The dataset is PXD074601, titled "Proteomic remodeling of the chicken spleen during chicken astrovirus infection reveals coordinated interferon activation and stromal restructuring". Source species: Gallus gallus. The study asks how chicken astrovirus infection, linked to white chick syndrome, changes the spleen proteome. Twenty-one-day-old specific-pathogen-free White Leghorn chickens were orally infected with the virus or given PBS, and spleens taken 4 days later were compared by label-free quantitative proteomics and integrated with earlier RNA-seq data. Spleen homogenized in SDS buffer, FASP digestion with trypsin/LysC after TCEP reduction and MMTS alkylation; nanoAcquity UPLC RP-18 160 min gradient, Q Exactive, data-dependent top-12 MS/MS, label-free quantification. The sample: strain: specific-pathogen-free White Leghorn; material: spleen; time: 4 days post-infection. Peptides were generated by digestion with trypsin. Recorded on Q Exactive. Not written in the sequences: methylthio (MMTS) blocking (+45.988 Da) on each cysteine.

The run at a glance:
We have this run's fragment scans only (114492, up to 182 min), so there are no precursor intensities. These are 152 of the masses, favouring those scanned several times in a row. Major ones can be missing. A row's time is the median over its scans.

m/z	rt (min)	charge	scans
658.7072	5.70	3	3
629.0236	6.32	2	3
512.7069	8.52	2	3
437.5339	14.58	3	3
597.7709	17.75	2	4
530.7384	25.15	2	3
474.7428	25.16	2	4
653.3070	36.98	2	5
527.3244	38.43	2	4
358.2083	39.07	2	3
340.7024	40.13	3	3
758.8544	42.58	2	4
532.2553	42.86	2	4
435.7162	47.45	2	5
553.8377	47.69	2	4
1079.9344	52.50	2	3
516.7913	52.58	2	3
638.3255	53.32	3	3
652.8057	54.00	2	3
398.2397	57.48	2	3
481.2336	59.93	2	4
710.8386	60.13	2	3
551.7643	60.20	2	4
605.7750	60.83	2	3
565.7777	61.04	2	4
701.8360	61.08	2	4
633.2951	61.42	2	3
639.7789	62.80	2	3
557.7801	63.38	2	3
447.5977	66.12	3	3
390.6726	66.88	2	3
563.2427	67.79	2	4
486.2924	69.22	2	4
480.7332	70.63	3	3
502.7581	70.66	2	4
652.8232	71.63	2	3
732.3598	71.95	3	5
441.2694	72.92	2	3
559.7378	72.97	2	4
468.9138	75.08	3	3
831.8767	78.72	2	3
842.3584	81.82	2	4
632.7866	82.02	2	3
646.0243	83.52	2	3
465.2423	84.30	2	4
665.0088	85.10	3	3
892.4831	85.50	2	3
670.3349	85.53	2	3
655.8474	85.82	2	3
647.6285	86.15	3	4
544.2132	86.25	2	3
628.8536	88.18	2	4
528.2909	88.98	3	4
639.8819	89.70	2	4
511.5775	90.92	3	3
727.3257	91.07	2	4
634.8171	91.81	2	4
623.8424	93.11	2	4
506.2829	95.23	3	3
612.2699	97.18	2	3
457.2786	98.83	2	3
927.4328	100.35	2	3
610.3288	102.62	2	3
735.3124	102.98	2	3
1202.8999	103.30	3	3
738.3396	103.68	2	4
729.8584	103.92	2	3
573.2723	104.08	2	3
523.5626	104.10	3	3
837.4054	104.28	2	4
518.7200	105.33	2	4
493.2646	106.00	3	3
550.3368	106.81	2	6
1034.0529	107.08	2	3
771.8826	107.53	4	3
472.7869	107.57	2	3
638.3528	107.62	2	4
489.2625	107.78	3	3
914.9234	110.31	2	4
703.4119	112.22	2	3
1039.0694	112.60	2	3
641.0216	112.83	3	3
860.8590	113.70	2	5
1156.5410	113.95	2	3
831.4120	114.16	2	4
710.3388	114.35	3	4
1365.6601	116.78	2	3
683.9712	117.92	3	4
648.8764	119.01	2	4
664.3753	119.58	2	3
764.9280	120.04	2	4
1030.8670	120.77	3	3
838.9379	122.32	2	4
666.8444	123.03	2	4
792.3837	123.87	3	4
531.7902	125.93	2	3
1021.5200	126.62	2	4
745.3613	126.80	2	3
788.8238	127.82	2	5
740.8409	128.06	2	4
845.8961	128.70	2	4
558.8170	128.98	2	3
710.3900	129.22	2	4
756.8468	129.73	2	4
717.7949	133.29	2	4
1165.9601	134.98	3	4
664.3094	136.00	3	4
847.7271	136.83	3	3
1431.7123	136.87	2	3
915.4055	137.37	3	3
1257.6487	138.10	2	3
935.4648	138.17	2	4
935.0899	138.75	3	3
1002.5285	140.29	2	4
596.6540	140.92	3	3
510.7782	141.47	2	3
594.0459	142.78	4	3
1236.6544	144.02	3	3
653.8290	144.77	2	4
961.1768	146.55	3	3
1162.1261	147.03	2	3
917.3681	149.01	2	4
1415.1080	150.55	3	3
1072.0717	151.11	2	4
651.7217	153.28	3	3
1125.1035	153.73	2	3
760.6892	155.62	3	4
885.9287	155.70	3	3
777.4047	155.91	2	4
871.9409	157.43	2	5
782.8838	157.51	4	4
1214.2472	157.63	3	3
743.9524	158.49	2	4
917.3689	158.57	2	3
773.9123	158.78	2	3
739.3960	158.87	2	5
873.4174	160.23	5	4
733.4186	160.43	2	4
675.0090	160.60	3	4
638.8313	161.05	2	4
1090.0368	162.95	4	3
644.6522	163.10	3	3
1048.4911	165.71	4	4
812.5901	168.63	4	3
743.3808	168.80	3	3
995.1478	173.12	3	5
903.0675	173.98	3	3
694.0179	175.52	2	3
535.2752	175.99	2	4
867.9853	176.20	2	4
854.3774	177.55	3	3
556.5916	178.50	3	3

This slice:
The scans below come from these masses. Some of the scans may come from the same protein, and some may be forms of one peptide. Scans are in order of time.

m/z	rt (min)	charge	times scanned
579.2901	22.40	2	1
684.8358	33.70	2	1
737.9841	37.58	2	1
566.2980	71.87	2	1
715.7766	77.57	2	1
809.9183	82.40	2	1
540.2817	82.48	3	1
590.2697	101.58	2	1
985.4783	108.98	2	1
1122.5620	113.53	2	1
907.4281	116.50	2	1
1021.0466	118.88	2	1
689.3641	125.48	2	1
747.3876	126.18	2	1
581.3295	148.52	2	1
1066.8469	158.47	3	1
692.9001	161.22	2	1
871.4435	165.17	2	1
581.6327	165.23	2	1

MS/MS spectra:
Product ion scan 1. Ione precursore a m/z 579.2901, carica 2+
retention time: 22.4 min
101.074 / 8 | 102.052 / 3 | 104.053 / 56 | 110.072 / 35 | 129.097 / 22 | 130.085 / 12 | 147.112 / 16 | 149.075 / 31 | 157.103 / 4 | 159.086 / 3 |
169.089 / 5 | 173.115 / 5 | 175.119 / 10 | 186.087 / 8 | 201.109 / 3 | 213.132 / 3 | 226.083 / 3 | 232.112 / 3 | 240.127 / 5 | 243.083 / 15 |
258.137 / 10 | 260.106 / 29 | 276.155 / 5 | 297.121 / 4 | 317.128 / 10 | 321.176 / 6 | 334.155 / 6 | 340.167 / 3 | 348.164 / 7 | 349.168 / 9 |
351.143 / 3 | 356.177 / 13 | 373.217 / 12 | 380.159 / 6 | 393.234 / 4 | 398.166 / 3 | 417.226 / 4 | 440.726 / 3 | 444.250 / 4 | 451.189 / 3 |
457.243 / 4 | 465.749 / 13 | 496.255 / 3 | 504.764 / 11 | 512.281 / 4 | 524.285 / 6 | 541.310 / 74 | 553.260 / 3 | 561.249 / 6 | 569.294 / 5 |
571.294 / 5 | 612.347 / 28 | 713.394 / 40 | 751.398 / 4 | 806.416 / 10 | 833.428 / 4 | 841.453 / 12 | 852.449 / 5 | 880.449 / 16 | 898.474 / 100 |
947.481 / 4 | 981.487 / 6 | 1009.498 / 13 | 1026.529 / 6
Ions assigned: imm M = 104.053, y1 = 175.119, int(QG) = 186.087, a2 = 232.112, b2-NH3 = 243.083, b2 = 260.106, b3 = 317.128, y3 = 373.217, y10-H2O^2 = 504.764, y5-NH3 = 524.285, y5 = 541.310, y6 = 612.347, y7 = 713.394, y8 = 841.453, y9 = 898.474, y10-NH3 = 1009.498, y10 = 1026.529
Top candidate: MQGQTAPAPTR
Estimated confidence: confident

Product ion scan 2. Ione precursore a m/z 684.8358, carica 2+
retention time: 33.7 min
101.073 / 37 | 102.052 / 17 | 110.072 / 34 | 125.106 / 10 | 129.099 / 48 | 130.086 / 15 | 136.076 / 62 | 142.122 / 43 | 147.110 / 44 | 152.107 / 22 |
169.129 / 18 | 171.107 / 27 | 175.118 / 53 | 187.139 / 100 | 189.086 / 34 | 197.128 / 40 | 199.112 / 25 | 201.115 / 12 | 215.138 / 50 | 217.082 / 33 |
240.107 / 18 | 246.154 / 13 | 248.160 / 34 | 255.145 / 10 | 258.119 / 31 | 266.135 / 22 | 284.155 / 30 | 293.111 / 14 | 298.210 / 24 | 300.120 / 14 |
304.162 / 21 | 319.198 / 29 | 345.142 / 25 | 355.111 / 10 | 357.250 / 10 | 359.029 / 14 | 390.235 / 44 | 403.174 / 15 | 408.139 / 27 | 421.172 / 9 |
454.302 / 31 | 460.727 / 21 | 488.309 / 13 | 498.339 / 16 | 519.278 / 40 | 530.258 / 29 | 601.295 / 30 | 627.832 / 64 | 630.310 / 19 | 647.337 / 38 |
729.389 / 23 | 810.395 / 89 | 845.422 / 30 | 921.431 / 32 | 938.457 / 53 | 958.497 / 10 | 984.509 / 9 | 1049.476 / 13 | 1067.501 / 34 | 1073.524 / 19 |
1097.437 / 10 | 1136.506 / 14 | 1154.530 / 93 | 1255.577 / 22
Ions assigned: y1-NH3 = 130.086, imm Y = 136.076, int(TS) = 189.086, b2-H2O = 197.128, b2 = 215.138, int(SE) = 217.082, y2 = 248.160, y3 = 319.198, int(SEQ) = 345.142, y4 = 390.235, int(EQY) = 421.172, y8-H2O^2 = 460.727, y5 = 519.278, y6-NH3 = 630.310, y6 = 647.337, y7 = 810.395, y8-NH3 = 921.431, y8 = 938.457, y9 = 1067.501, y10 = 1154.530, y11 = 1255.577
Top candidate: LTSEQYQEAATK
Estimated confidence: confident

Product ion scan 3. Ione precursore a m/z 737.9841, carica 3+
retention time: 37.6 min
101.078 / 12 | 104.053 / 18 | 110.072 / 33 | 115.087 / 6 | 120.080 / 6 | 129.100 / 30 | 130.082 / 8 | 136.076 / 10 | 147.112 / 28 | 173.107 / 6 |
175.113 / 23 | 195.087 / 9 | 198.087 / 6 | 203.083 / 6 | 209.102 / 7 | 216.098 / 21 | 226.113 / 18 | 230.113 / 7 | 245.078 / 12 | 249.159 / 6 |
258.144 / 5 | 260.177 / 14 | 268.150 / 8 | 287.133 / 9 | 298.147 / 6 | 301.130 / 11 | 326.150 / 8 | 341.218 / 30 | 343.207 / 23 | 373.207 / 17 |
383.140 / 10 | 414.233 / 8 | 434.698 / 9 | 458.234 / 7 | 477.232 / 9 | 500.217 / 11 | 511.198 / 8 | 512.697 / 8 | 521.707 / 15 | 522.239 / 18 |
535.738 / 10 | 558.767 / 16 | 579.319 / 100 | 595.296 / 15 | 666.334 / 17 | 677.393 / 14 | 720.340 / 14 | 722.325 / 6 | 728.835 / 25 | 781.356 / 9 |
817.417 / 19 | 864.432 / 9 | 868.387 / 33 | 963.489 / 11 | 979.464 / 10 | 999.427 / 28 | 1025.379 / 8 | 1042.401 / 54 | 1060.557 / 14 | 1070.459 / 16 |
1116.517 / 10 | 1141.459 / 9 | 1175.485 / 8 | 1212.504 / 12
Ions assigned: imm M = 104.053, imm H = 110.072, y5^2 = 298.147, y3 = 343.207, y8^2 = 434.698, y4 = 458.234, y9^2 = 500.217, b9-H2O^2 = 512.697, b9^2 = 521.707, y10^2 = 535.738, y5 = 595.296, y6 = 666.334, y7 = 781.356, y8 = 868.387, y9 = 999.427, b9-NH3 = 1025.379, b9 = 1042.401, y10 = 1070.459, b10 = 1141.459, b11 = 1212.504
Top candidate: QRPEEDDGDVAMSDAHDAPR via the M+1 peak
Estimated confidence: fairly confident

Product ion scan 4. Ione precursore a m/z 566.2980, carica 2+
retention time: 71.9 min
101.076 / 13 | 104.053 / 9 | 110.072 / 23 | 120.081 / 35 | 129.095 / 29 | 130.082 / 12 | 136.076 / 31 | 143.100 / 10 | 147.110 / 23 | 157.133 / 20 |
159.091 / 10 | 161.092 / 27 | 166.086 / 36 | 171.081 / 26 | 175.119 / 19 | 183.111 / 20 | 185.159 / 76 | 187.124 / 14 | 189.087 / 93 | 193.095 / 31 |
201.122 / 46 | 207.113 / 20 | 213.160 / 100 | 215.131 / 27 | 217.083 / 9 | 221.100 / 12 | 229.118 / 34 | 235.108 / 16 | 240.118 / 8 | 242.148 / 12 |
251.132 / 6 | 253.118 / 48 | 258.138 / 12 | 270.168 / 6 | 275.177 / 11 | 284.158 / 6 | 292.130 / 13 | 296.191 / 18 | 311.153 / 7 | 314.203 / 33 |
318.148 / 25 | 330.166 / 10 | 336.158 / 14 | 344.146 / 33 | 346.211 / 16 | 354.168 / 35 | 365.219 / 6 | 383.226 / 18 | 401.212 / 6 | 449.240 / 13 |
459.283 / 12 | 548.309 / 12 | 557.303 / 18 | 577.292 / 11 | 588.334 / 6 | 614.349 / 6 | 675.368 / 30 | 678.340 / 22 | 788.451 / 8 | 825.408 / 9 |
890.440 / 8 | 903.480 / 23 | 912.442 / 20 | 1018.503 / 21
Ions assigned: y1 = 147.110, a2 = 201.122, b2 = 229.118, b3 = 344.146, y3 = 346.211, y5 = 588.334, y6 = 675.368, y7 = 788.451, y8 = 903.480, y9 = 1018.503
Top candidate: LDDLSELAQK
Estimated confidence: confident

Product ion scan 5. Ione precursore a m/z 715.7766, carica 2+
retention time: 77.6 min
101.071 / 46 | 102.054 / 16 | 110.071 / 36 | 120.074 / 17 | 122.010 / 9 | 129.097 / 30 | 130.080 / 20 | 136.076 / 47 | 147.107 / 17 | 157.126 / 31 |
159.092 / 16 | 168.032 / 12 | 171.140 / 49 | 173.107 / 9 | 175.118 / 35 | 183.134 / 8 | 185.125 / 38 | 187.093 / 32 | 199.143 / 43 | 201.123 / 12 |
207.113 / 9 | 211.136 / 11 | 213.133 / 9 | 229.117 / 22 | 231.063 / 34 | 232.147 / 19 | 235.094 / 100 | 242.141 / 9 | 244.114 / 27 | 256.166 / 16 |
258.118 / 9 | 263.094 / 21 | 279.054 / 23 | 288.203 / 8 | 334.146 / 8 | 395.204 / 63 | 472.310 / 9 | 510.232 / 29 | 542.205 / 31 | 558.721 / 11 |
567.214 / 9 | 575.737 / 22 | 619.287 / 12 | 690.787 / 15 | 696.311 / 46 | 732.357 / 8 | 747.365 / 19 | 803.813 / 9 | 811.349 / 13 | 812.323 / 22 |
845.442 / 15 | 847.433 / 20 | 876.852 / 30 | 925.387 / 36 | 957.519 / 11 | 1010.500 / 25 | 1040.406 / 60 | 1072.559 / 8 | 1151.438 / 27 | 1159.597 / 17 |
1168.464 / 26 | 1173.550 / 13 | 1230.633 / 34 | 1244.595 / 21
Ions assigned: imm Q = 101.071, a1 = 122.010, imm Y = 136.076, imm W = 159.092, y1 = 175.118, a2 = 235.094, y3 = 395.204, y4 = 510.232, y9-H2O^2 = 575.737, y5 = 696.311, y7 = 925.387, y8 = 1040.406, y9-NH3 = 1151.438, y9 = 1168.464
Top candidate: CLQDNDWDYGR
Estimated confidence: confident

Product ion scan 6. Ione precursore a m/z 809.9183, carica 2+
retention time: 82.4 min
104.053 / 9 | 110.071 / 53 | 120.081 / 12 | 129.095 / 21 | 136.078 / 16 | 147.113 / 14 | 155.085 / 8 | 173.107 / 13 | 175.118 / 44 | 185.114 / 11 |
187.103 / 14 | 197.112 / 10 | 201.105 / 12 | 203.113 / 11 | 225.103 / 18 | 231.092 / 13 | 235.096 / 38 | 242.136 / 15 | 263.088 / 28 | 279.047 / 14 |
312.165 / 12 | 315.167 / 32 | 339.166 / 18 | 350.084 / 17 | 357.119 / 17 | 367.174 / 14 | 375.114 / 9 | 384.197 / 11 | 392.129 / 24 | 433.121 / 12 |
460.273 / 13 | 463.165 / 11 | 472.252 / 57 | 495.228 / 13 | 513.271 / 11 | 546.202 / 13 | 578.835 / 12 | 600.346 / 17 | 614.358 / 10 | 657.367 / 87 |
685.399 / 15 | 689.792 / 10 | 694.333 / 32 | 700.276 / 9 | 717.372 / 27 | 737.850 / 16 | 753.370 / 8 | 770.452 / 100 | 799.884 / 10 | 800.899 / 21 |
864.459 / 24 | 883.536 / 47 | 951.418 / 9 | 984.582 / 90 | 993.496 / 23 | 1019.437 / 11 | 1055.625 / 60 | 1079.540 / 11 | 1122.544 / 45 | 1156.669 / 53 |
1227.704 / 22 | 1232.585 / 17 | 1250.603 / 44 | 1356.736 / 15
Ions assigned: y1 = 175.118, a2 = 235.096, b2 = 263.088, int(CE) = 279.047, int(CEA) = 350.084, b3 = 392.129, b4 = 463.165, y4 = 472.252, b5-H2O = 546.202, y11^2 = 578.835, y5 = 600.346, y12^2 = 614.358, y6 = 657.367, y14^2 = 753.370, y7 = 770.452, y8 = 883.536, y9 = 984.582, y10 = 1055.625, y11 = 1156.669, y12 = 1227.704, y13 = 1356.736
Top candidate: LCEATATILGKPAER
Estimated confidence: confident
Another precursor seems to contribute: AASHQEEFGAEALTR (2+), giving b4 = 367.174, b5 = 495.228, y8 = 864.459, y9 = 993.496, y10 = 1122.544, y11 = 1250.603

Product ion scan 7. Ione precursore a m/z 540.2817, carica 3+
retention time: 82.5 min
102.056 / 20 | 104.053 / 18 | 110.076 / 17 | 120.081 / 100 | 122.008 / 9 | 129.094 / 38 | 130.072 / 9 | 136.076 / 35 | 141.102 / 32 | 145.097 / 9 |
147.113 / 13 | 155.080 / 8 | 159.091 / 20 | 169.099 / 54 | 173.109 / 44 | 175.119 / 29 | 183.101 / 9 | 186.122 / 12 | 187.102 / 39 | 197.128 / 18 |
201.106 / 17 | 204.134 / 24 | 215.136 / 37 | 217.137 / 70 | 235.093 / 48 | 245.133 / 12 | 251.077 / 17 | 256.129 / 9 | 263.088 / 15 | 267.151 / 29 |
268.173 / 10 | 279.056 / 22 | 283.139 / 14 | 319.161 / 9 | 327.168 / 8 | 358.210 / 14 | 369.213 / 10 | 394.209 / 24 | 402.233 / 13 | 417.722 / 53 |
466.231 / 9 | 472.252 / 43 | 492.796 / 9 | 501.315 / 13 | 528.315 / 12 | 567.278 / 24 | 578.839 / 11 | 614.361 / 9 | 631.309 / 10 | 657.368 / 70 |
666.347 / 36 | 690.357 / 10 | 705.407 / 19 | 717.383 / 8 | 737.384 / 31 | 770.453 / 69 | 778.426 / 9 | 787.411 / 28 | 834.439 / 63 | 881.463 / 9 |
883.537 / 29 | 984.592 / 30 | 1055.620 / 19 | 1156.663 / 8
Same neutral mass as scan 6, at another charge and at about the same time. Shared peaks include that scan's y6, y7, y8, y9, y10, y11, y11^2 and y12^2.
Ions assigned: imm E = 102.056, y1 = 175.119, a2 = 235.093, b2 = 263.088, y4 = 472.252, y9^2 = 492.796, y10^2 = 528.315, y11^2 = 578.839, y12^2 = 614.361, y6 = 657.368, y7 = 770.453, y8 = 883.537, y9 = 984.592, y10 = 1055.620, y11 = 1156.663
Top candidate: LCEATATILGKPAER
Estimated confidence: confident

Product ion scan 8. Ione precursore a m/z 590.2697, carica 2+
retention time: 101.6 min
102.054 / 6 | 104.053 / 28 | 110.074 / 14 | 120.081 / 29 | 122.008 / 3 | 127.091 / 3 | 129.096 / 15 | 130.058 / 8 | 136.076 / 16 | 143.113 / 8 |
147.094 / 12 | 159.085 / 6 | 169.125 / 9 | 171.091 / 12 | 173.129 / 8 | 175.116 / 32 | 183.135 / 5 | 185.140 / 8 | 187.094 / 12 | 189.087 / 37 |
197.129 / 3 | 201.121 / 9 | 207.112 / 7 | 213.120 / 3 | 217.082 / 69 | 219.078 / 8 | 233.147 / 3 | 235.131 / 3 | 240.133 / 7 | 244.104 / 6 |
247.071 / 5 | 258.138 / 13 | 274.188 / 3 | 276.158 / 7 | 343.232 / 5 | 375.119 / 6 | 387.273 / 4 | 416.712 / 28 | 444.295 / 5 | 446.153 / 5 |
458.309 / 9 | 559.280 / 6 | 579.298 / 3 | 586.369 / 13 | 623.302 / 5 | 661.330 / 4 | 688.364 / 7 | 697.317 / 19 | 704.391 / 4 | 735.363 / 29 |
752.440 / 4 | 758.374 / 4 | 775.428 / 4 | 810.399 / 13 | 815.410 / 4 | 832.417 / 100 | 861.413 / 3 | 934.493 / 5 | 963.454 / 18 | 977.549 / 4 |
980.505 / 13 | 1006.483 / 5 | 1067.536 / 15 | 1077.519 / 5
Ions assigned: imm E = 102.054, imm M = 104.053, a2 = 189.087, b2 = 217.082, y2 = 274.188, y3 = 387.273, y7^2 = 416.712, int(PCQA) = 446.153, y4 = 458.309, y5 = 586.369, y6 = 735.363, y7 = 832.417, y8 = 963.454
Top candidate: SEMPCQALVR
Estimated confidence: confident
Another precursor seems to contribute: ISGLIYEETR (2+), giving b2 = 201.121, y5 = 697.317, y6 = 810.399, y8 = 980.505, y9 = 1067.536

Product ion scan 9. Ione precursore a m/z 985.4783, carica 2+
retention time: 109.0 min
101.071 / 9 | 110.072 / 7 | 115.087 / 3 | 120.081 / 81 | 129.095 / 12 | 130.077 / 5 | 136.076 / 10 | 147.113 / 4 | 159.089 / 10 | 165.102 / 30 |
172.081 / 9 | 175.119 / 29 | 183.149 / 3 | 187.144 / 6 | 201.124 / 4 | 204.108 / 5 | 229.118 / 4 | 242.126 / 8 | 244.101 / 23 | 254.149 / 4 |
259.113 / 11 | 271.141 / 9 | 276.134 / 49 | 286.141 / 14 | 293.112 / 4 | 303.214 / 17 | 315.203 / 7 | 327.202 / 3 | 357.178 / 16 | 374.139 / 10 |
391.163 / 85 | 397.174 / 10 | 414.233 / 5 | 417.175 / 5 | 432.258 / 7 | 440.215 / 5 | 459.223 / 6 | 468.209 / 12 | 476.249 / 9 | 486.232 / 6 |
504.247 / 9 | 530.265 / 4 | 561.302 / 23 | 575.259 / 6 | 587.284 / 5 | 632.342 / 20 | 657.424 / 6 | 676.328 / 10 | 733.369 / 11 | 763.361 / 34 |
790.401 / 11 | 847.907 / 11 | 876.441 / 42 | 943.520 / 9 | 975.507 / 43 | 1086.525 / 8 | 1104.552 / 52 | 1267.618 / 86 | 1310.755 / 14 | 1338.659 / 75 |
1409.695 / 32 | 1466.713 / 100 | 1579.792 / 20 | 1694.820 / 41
Ions assigned: imm Q = 101.071, imm F = 120.081, imm Y = 136.076, y1 = 175.119, int(LS) = 201.124, int(DL) = 229.118, b2 = 276.134, int(DLG) = 286.141, int(YE) = 293.112, y2 = 303.214, int(QDL) = 357.178, b3-NH3 = 374.139, b3 = 391.163, y3 = 432.258, a4 = 476.249, b4-H2O = 486.232, b4 = 504.247, y4 = 561.302, y5 = 676.328, y6 = 763.361, y14^2 = 790.401, y15^2 = 847.907, y7 = 876.441, y8 = 975.507, y9 = 1104.552, y10 = 1267.618, y11 = 1338.659, y12 = 1409.695, y13 = 1466.713, y14 = 1579.792, y15 = 1694.820
Top candidate: FQDLGAAYEVLSDEEKR
Estimated confidence: confident

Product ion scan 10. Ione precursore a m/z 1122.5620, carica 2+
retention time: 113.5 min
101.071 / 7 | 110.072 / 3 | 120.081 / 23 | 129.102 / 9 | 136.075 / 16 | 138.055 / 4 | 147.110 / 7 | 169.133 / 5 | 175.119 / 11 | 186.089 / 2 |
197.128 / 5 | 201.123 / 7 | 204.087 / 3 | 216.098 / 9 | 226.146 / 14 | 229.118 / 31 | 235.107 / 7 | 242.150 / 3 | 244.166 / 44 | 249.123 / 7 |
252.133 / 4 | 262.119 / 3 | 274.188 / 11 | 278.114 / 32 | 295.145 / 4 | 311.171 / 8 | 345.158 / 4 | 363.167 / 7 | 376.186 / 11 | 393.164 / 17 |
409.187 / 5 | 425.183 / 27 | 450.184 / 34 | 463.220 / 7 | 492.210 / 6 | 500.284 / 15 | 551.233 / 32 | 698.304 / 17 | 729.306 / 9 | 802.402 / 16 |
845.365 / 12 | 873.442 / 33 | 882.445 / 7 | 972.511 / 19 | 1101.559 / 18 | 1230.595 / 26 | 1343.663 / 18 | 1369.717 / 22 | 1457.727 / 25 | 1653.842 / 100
Ions assigned: imm Q = 101.071, imm F = 120.081, int(PV-CO) = 169.133, y1 = 175.119, int(PV) = 197.128, a2 = 201.123, int(SQ) = 216.098, b2 = 229.118, int(FS) = 235.107, y2 = 274.188, int(PVN) = 311.171, int(FSQ-H2O) = 345.158, int(FSQ) = 363.167, b3 = 376.186, b4 = 463.220, int(EFSQ) = 492.210, y4 = 500.284, y7 = 802.402, y8 = 873.442, y16-H2O^2 = 882.445, y9 = 972.511, y10 = 1101.559, y11 = 1230.595, y12 = 1343.663, y13 = 1457.727, y15 = 1653.842
Top candidate: VEFSQPVNLEEVASTNPEVR
Estimated confidence: confident

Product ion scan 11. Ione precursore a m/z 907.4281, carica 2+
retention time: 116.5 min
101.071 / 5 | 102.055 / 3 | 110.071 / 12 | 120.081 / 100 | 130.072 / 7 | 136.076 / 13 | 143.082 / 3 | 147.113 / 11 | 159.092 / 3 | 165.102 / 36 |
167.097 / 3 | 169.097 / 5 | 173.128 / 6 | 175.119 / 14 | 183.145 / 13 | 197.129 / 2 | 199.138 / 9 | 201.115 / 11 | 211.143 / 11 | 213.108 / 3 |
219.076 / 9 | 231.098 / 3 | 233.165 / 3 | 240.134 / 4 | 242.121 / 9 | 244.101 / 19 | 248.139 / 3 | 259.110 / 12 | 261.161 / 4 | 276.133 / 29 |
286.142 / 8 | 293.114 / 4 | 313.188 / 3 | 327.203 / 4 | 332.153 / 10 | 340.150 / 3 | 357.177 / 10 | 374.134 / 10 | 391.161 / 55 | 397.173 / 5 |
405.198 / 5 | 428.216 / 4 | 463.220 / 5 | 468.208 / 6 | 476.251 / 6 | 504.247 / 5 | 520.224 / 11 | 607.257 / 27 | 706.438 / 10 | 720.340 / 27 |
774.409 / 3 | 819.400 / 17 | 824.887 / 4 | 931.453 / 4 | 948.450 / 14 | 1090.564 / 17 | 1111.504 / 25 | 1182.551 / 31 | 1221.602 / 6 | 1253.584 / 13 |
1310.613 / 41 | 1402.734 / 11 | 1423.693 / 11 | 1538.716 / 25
Against scan 9, the neutral mass is about 156.10 Da lighter. The peaks in common include that scan's b2, b3 and b4. Shifted by that mass: scan 9's y2 to 147.113 (y1 here), y4 to 405.198 (y3 here), y5 to 520.224 (y4 here), y6 to 607.257 (y5 here), y7 to 720.340 (y6 here).
Ions assigned: imm Q = 101.071, imm E = 102.055, imm F = 120.081, imm Y = 136.076, int(AA) = 143.082, y1 = 147.113, a2 = 248.139, b2-NH3 = 259.110, b2 = 276.133, int(DLG) = 286.142, int(YE) = 293.114, int(LGAA) = 313.188, int(QDL) = 357.177, b3-NH3 = 374.134, b3 = 391.161, y3 = 405.198, int(AYEV) = 463.220, a4 = 476.251, b4 = 504.247, y4 = 520.224, y5 = 607.257, y6 = 720.340, y7 = 819.400, y15-H2O^2 = 824.887, y8 = 948.450, y9 = 1111.504, y10 = 1182.551, y11 = 1253.584, y12 = 1310.613, y13 = 1423.693, b14 = 1538.716
Top candidate: FQDLGAAYEVLSDEEK
Estimated confidence: confident

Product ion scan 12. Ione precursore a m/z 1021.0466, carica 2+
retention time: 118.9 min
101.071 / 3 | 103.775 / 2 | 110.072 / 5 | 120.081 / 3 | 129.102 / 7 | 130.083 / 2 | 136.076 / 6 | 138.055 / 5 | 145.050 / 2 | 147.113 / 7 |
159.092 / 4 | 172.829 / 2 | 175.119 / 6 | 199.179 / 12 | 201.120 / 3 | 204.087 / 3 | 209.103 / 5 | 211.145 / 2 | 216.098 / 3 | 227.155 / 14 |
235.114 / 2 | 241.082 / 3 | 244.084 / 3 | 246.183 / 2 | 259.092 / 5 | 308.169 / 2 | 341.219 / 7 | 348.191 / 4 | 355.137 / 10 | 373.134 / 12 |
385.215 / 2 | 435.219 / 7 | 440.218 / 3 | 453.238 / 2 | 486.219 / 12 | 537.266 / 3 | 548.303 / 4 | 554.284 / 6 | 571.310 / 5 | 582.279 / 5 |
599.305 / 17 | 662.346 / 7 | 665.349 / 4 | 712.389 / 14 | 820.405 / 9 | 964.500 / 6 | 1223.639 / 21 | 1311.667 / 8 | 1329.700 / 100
Ions assigned: imm Q = 101.071, y1-H2O = 129.102, y1 = 147.113, a2 = 199.179, int(IP) = 211.145, int(QS) = 216.098, int(EE-H2O) = 241.082, int(EE) = 259.092, int(LNL) = 341.219, y3 = 348.191, int(EEN) = 373.134, y4 = 435.219, int(IEEN) = 486.219, y5 = 548.303, a5 = 571.310, b5-NH3 = 582.279, b5 = 599.305, y6 = 662.346, y12^2 = 665.349, b6 = 712.389, y17^2 = 964.500, y12 = 1329.700
Top candidate: IIEENIPELQSLNLSSNK
Estimated confidence: fairly confident

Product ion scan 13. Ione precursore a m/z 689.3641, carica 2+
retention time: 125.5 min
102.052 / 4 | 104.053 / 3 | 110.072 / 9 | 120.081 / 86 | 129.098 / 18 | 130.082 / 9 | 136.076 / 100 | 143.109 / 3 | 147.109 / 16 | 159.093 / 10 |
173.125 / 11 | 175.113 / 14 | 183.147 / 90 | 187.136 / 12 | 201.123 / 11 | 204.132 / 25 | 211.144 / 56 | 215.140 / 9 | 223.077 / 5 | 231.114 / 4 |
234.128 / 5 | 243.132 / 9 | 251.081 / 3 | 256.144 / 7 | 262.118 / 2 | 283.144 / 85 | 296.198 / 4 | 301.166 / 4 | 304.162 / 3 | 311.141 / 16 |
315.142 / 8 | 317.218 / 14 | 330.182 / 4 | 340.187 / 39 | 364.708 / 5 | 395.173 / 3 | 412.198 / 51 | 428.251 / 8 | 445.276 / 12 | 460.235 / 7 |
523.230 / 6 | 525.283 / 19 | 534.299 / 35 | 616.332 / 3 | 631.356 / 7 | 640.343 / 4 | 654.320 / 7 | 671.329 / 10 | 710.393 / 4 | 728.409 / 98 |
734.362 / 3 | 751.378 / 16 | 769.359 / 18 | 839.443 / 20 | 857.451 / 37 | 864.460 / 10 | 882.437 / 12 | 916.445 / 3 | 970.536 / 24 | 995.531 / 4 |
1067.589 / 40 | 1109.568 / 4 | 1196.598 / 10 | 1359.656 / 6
Ions assigned: imm F = 120.081, imm Y = 136.076, imm W = 159.093, y2 = 204.132, int(PL) = 211.144, int(LE-CO) = 215.140, int(LE) = 243.132, a2 = 283.144, b2 = 311.141, y3 = 317.218, int(PLE) = 340.187, y6^2 = 364.708, int(PWQ) = 412.198, y4-NH3 = 428.251, y4 = 445.276, int(PWQI) = 525.283, y9^2 = 534.299, y5 = 631.356, y6 = 728.409, int(PLEPWQ) = 751.378, y7-H2O = 839.443, y7 = 857.451, y8 = 970.536, y9 = 1067.589
Top candidate: FYPLEPWQIGK
Estimated confidence: confident

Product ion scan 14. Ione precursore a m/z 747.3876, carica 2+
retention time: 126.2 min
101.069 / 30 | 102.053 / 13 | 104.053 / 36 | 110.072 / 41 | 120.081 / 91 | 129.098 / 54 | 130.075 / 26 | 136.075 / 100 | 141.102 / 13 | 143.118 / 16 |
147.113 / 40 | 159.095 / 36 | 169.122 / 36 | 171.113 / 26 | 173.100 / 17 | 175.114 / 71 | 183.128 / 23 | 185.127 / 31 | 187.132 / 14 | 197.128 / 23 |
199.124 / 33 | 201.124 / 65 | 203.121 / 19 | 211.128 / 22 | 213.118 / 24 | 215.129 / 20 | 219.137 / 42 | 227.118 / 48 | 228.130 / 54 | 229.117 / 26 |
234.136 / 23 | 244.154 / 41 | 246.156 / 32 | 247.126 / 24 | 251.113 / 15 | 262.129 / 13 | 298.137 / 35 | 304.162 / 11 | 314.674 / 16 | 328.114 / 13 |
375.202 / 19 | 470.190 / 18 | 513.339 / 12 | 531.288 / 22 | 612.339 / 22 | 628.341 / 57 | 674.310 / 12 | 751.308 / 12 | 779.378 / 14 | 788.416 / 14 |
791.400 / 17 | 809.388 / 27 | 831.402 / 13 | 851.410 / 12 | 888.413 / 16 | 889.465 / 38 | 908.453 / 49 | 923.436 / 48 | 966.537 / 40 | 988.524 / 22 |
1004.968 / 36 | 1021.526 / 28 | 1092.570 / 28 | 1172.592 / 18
Ions assigned: imm M = 104.053, imm F = 120.081, y1 = 147.113, b2 = 228.130, b3 = 375.202, y7 = 788.416, y8 = 889.465, y9 = 988.524
Top candidate: LNFMVTGLQDIDK
Estimated confidence: confident

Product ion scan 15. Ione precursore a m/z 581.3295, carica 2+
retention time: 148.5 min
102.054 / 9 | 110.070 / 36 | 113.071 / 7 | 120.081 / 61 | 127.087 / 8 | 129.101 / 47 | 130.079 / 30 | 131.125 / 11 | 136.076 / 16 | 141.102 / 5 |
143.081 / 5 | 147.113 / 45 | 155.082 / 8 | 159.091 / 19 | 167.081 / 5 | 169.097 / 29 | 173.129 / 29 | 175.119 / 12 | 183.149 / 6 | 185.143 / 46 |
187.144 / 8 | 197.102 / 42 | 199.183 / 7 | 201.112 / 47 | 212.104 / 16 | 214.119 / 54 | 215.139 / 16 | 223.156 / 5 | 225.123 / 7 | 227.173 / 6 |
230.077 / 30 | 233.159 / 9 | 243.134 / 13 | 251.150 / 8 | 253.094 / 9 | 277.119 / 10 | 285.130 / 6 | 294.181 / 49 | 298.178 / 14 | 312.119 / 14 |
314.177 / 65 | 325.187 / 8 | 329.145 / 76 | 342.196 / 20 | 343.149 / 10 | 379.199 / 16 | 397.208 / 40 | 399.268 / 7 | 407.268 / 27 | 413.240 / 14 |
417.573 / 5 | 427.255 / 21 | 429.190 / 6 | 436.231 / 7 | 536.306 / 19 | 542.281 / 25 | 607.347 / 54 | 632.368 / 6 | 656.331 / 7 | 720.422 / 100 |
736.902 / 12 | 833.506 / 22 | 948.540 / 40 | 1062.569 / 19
Ions assigned: imm E = 102.054, imm F = 120.081, y1-H2O = 129.101, y1 = 147.113, int(IL-CO) = 199.183, b2 = 214.119, int(EI-CO) = 215.139, int(EI-H2O) = 225.123, int(IL) = 227.173, int(ND) = 230.077, int(EI) = 243.134, y2 = 294.181, b3-NH3 = 312.119, b3 = 329.145, y3 = 407.268, int(DILA) = 413.240, int(ILAE) = 427.255, y4 = 536.306, y5 = 607.347, y6 = 720.422, y7 = 833.506, y8 = 948.540, y9 = 1062.569
Top candidate: VNDILAEIFK
Estimated confidence: confident

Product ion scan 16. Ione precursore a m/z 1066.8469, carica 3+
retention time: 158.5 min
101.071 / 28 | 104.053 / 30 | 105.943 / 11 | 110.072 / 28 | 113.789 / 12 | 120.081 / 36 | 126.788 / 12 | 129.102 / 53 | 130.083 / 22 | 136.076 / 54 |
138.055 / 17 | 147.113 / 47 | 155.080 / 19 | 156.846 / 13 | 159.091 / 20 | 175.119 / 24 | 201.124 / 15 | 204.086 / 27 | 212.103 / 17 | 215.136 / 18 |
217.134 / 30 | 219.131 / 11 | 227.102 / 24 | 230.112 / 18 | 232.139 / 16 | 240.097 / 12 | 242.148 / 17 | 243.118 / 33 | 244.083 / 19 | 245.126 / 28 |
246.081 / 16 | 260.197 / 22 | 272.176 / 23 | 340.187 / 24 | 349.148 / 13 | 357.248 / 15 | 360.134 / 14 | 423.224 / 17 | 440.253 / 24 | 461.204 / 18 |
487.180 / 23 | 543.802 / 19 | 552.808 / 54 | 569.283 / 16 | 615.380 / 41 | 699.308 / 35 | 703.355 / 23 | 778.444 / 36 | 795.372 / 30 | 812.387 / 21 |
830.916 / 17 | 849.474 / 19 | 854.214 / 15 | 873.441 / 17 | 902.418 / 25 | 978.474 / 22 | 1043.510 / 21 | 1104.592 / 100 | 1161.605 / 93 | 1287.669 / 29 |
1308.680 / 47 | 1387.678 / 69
Ions assigned: imm Q = 101.071, imm M = 104.053, imm F = 120.081, y1-H2O = 129.102, y1-NH3 = 130.083, imm Y = 136.076, y1 = 147.113, int(GP) = 155.080, int(NP) = 212.103, int(PE) = 227.102, int(GTA) = 230.112, y2 = 260.197, int(PEL) = 340.187, int(GQY) = 349.148, b3 = 360.134, y11-H2O^2 = 543.802, y11^2 = 552.808, y6 = 615.380, b6 = 699.308, y7 = 778.444, b7-NH3 = 795.372, b7 = 812.387, y8 = 849.474, y11 = 1104.592, y12 = 1161.605, y13 = 1308.680
Top candidate: MNNPELLGQYMIDAGNEFGPGTAYGNALIK
Estimated confidence: fairly confident

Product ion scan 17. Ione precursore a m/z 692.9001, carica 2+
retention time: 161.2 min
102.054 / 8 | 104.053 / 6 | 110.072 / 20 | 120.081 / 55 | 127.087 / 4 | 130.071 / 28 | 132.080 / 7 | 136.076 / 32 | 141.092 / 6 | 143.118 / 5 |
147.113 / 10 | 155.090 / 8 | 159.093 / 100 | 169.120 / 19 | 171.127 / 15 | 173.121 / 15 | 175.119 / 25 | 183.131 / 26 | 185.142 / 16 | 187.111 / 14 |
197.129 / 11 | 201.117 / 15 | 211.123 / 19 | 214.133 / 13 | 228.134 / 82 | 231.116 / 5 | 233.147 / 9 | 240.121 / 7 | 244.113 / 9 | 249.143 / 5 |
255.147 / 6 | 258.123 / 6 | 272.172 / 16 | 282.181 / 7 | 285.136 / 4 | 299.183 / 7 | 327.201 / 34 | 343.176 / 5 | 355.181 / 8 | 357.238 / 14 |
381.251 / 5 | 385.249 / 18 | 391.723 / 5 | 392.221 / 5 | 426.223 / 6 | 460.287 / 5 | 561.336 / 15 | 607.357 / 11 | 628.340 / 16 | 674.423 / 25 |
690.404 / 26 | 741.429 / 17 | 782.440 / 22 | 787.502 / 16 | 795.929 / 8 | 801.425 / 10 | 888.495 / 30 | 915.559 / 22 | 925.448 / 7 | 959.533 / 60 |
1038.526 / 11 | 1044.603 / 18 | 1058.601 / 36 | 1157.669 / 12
Ions assigned: imm E = 102.054, imm F = 120.081, y1 = 175.119, b2 = 228.134, y2-NH3 = 255.147, y2 = 272.172, b3 = 327.201, y5 = 628.340, y6 = 741.429, y7 = 888.495, y8 = 959.533, y9 = 1058.601, y10 = 1157.669
Top candidate: LNVVAFLNELPR
Estimated confidence: confident

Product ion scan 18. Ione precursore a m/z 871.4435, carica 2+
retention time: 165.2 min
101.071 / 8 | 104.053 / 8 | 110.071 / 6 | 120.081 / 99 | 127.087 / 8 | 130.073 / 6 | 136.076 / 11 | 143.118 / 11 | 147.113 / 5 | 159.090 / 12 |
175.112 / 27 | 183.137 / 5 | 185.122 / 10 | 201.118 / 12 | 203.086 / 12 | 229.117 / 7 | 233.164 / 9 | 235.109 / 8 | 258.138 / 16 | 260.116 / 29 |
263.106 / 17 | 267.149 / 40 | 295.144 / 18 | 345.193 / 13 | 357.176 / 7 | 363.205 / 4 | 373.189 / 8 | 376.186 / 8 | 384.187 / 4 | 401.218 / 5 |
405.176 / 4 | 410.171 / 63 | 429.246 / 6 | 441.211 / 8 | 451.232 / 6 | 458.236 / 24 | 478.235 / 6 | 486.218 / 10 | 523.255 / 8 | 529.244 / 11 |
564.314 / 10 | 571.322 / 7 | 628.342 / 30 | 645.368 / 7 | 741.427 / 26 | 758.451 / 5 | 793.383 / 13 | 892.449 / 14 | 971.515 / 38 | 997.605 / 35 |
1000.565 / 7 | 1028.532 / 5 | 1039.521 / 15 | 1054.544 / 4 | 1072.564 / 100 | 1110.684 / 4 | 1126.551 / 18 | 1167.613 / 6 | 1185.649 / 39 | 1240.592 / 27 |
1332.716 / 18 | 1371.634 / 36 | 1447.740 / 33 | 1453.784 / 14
Ions assigned: imm F = 120.081, a2 = 267.149, b2 = 295.144, int(DFL) = 376.186, y3-NH3 = 384.187, y3 = 401.218, b3 = 410.171, y4-NH3 = 441.211, y4 = 458.236, int(FDFL) = 523.255, y5 = 571.322, y6 = 628.342, y7 = 741.427, y9 = 971.515, y10-H2O = 1054.544, y10 = 1072.564, y11 = 1185.649, y12 = 1332.716, y13 = 1447.740
Top candidate: FFDFLTTELGLGPER
Estimated confidence: confident

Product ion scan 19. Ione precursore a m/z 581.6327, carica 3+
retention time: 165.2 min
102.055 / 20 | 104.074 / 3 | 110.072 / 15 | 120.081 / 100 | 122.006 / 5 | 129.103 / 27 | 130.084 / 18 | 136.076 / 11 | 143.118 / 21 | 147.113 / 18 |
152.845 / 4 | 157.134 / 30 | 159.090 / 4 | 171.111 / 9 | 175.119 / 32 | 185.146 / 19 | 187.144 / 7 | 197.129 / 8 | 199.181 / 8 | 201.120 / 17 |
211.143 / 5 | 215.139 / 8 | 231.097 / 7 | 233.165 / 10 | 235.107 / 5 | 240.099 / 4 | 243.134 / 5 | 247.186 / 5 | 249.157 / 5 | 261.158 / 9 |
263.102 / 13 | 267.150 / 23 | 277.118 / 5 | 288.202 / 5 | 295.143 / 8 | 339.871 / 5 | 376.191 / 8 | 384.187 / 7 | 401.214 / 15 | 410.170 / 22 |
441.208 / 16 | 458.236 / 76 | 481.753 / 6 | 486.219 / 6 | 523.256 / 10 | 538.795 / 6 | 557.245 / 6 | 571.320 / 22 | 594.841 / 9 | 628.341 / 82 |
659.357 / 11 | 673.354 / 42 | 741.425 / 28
Ions assigned: imm E = 102.055, imm F = 120.081, int(LG-CO) = 143.118, int(LG) = 171.111, y1 = 175.119, int(LT-CO) = 187.144, int(LT-H2O) = 197.129, int(LT) = 215.139, int(TE) = 231.097, int(FL-CO) = 233.165, int(FD-CO) = 235.107, int(EL) = 243.134, int(FL) = 261.158, int(FD) = 263.102, a2 = 267.150, b2 = 295.143, y3-NH3 = 384.187, y3 = 401.214, b3 = 410.170, y4-NH3 = 441.208, y4 = 458.236, int(FDFL) = 523.256, b4 = 557.245, y5 = 571.320, y6 = 628.341, y7 = 741.425
Top candidate: FFDFLTTELGLGPER via the M+1 peak
Estimated confidence: confident

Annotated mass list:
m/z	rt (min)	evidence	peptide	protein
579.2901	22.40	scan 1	MQGQTAPAPTR	CKAP5
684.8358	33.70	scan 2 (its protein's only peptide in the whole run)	LTSEQYQEAATK	CHCHD6 (rests on one peptide)
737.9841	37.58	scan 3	QRPEEDDGDVAMSDAHDAPR via the M+1 peak	NXF1
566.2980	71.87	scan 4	LDDLSELAQK	NXF1
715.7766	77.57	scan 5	CLQDNDWDYGR	NXF1
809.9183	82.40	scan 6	LCEATATILGKPAER	DDT
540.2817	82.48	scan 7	LCEATATILGKPAER	DDT
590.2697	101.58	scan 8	SEMPCQALVR	CKAP5
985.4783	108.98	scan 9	FQDLGAAYEVLSDEEKR	DNAJB11
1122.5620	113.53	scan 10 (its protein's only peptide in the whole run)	VEFSQPVNLEEVASTNPEVR	B4GALT1 (rests on one peptide)
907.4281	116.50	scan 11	FQDLGAAYEVLSDEEK	DNAJB11
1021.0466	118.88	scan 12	IIEENIPELQSLNLSSNK	NXF1
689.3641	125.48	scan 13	FYPLEPWQIGK	DDT
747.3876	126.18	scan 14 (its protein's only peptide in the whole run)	LNFMVTGLQDIDK	MED10 (rests on one peptide)
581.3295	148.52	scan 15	VNDILAEIFK	CKAP5
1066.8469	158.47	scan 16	MNNPELLGQYMIDAGNEFGPGTAYGNALIK	SH3GLB1
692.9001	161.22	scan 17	LNVVAFLNELPR	NXF1
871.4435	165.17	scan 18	FFDFLTTELGLGPER	DDT
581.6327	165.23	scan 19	FFDFLTTELGLGPER via the M+1 peak	DDT

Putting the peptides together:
- Scans 1, 8 and 15: 3 peptides of Cytoskeleton associated protein 5 (CKAP5, A0A3Q2U985). These scans cover residues 633-642, 812-822 and 1865-1874 of its 2073 residues.
- Scans 3, 4, 5, 12 and 17: 5 peptides of Nuclear RNA export factor 1 (NXF1, A0A8V0X1Y3). These scans cover residues 180-199, 379-396, 400-409, 580-591 and 708-718 of its 739 residues.
- Scans 6, 7, 13, 18 and 19: 3 peptides of D-dopachrome decarboxylase (DDT, Q5ZMG0). These scans cover residues 23-37, 81-95 and 100-110 of its 118 residues.
- Scans 9 and 11: 2 peptides of DnaJ homolog subfamily B member 11 (DNAJB11, F1NVY5). These scans cover residues 67-83 of its 373 residues.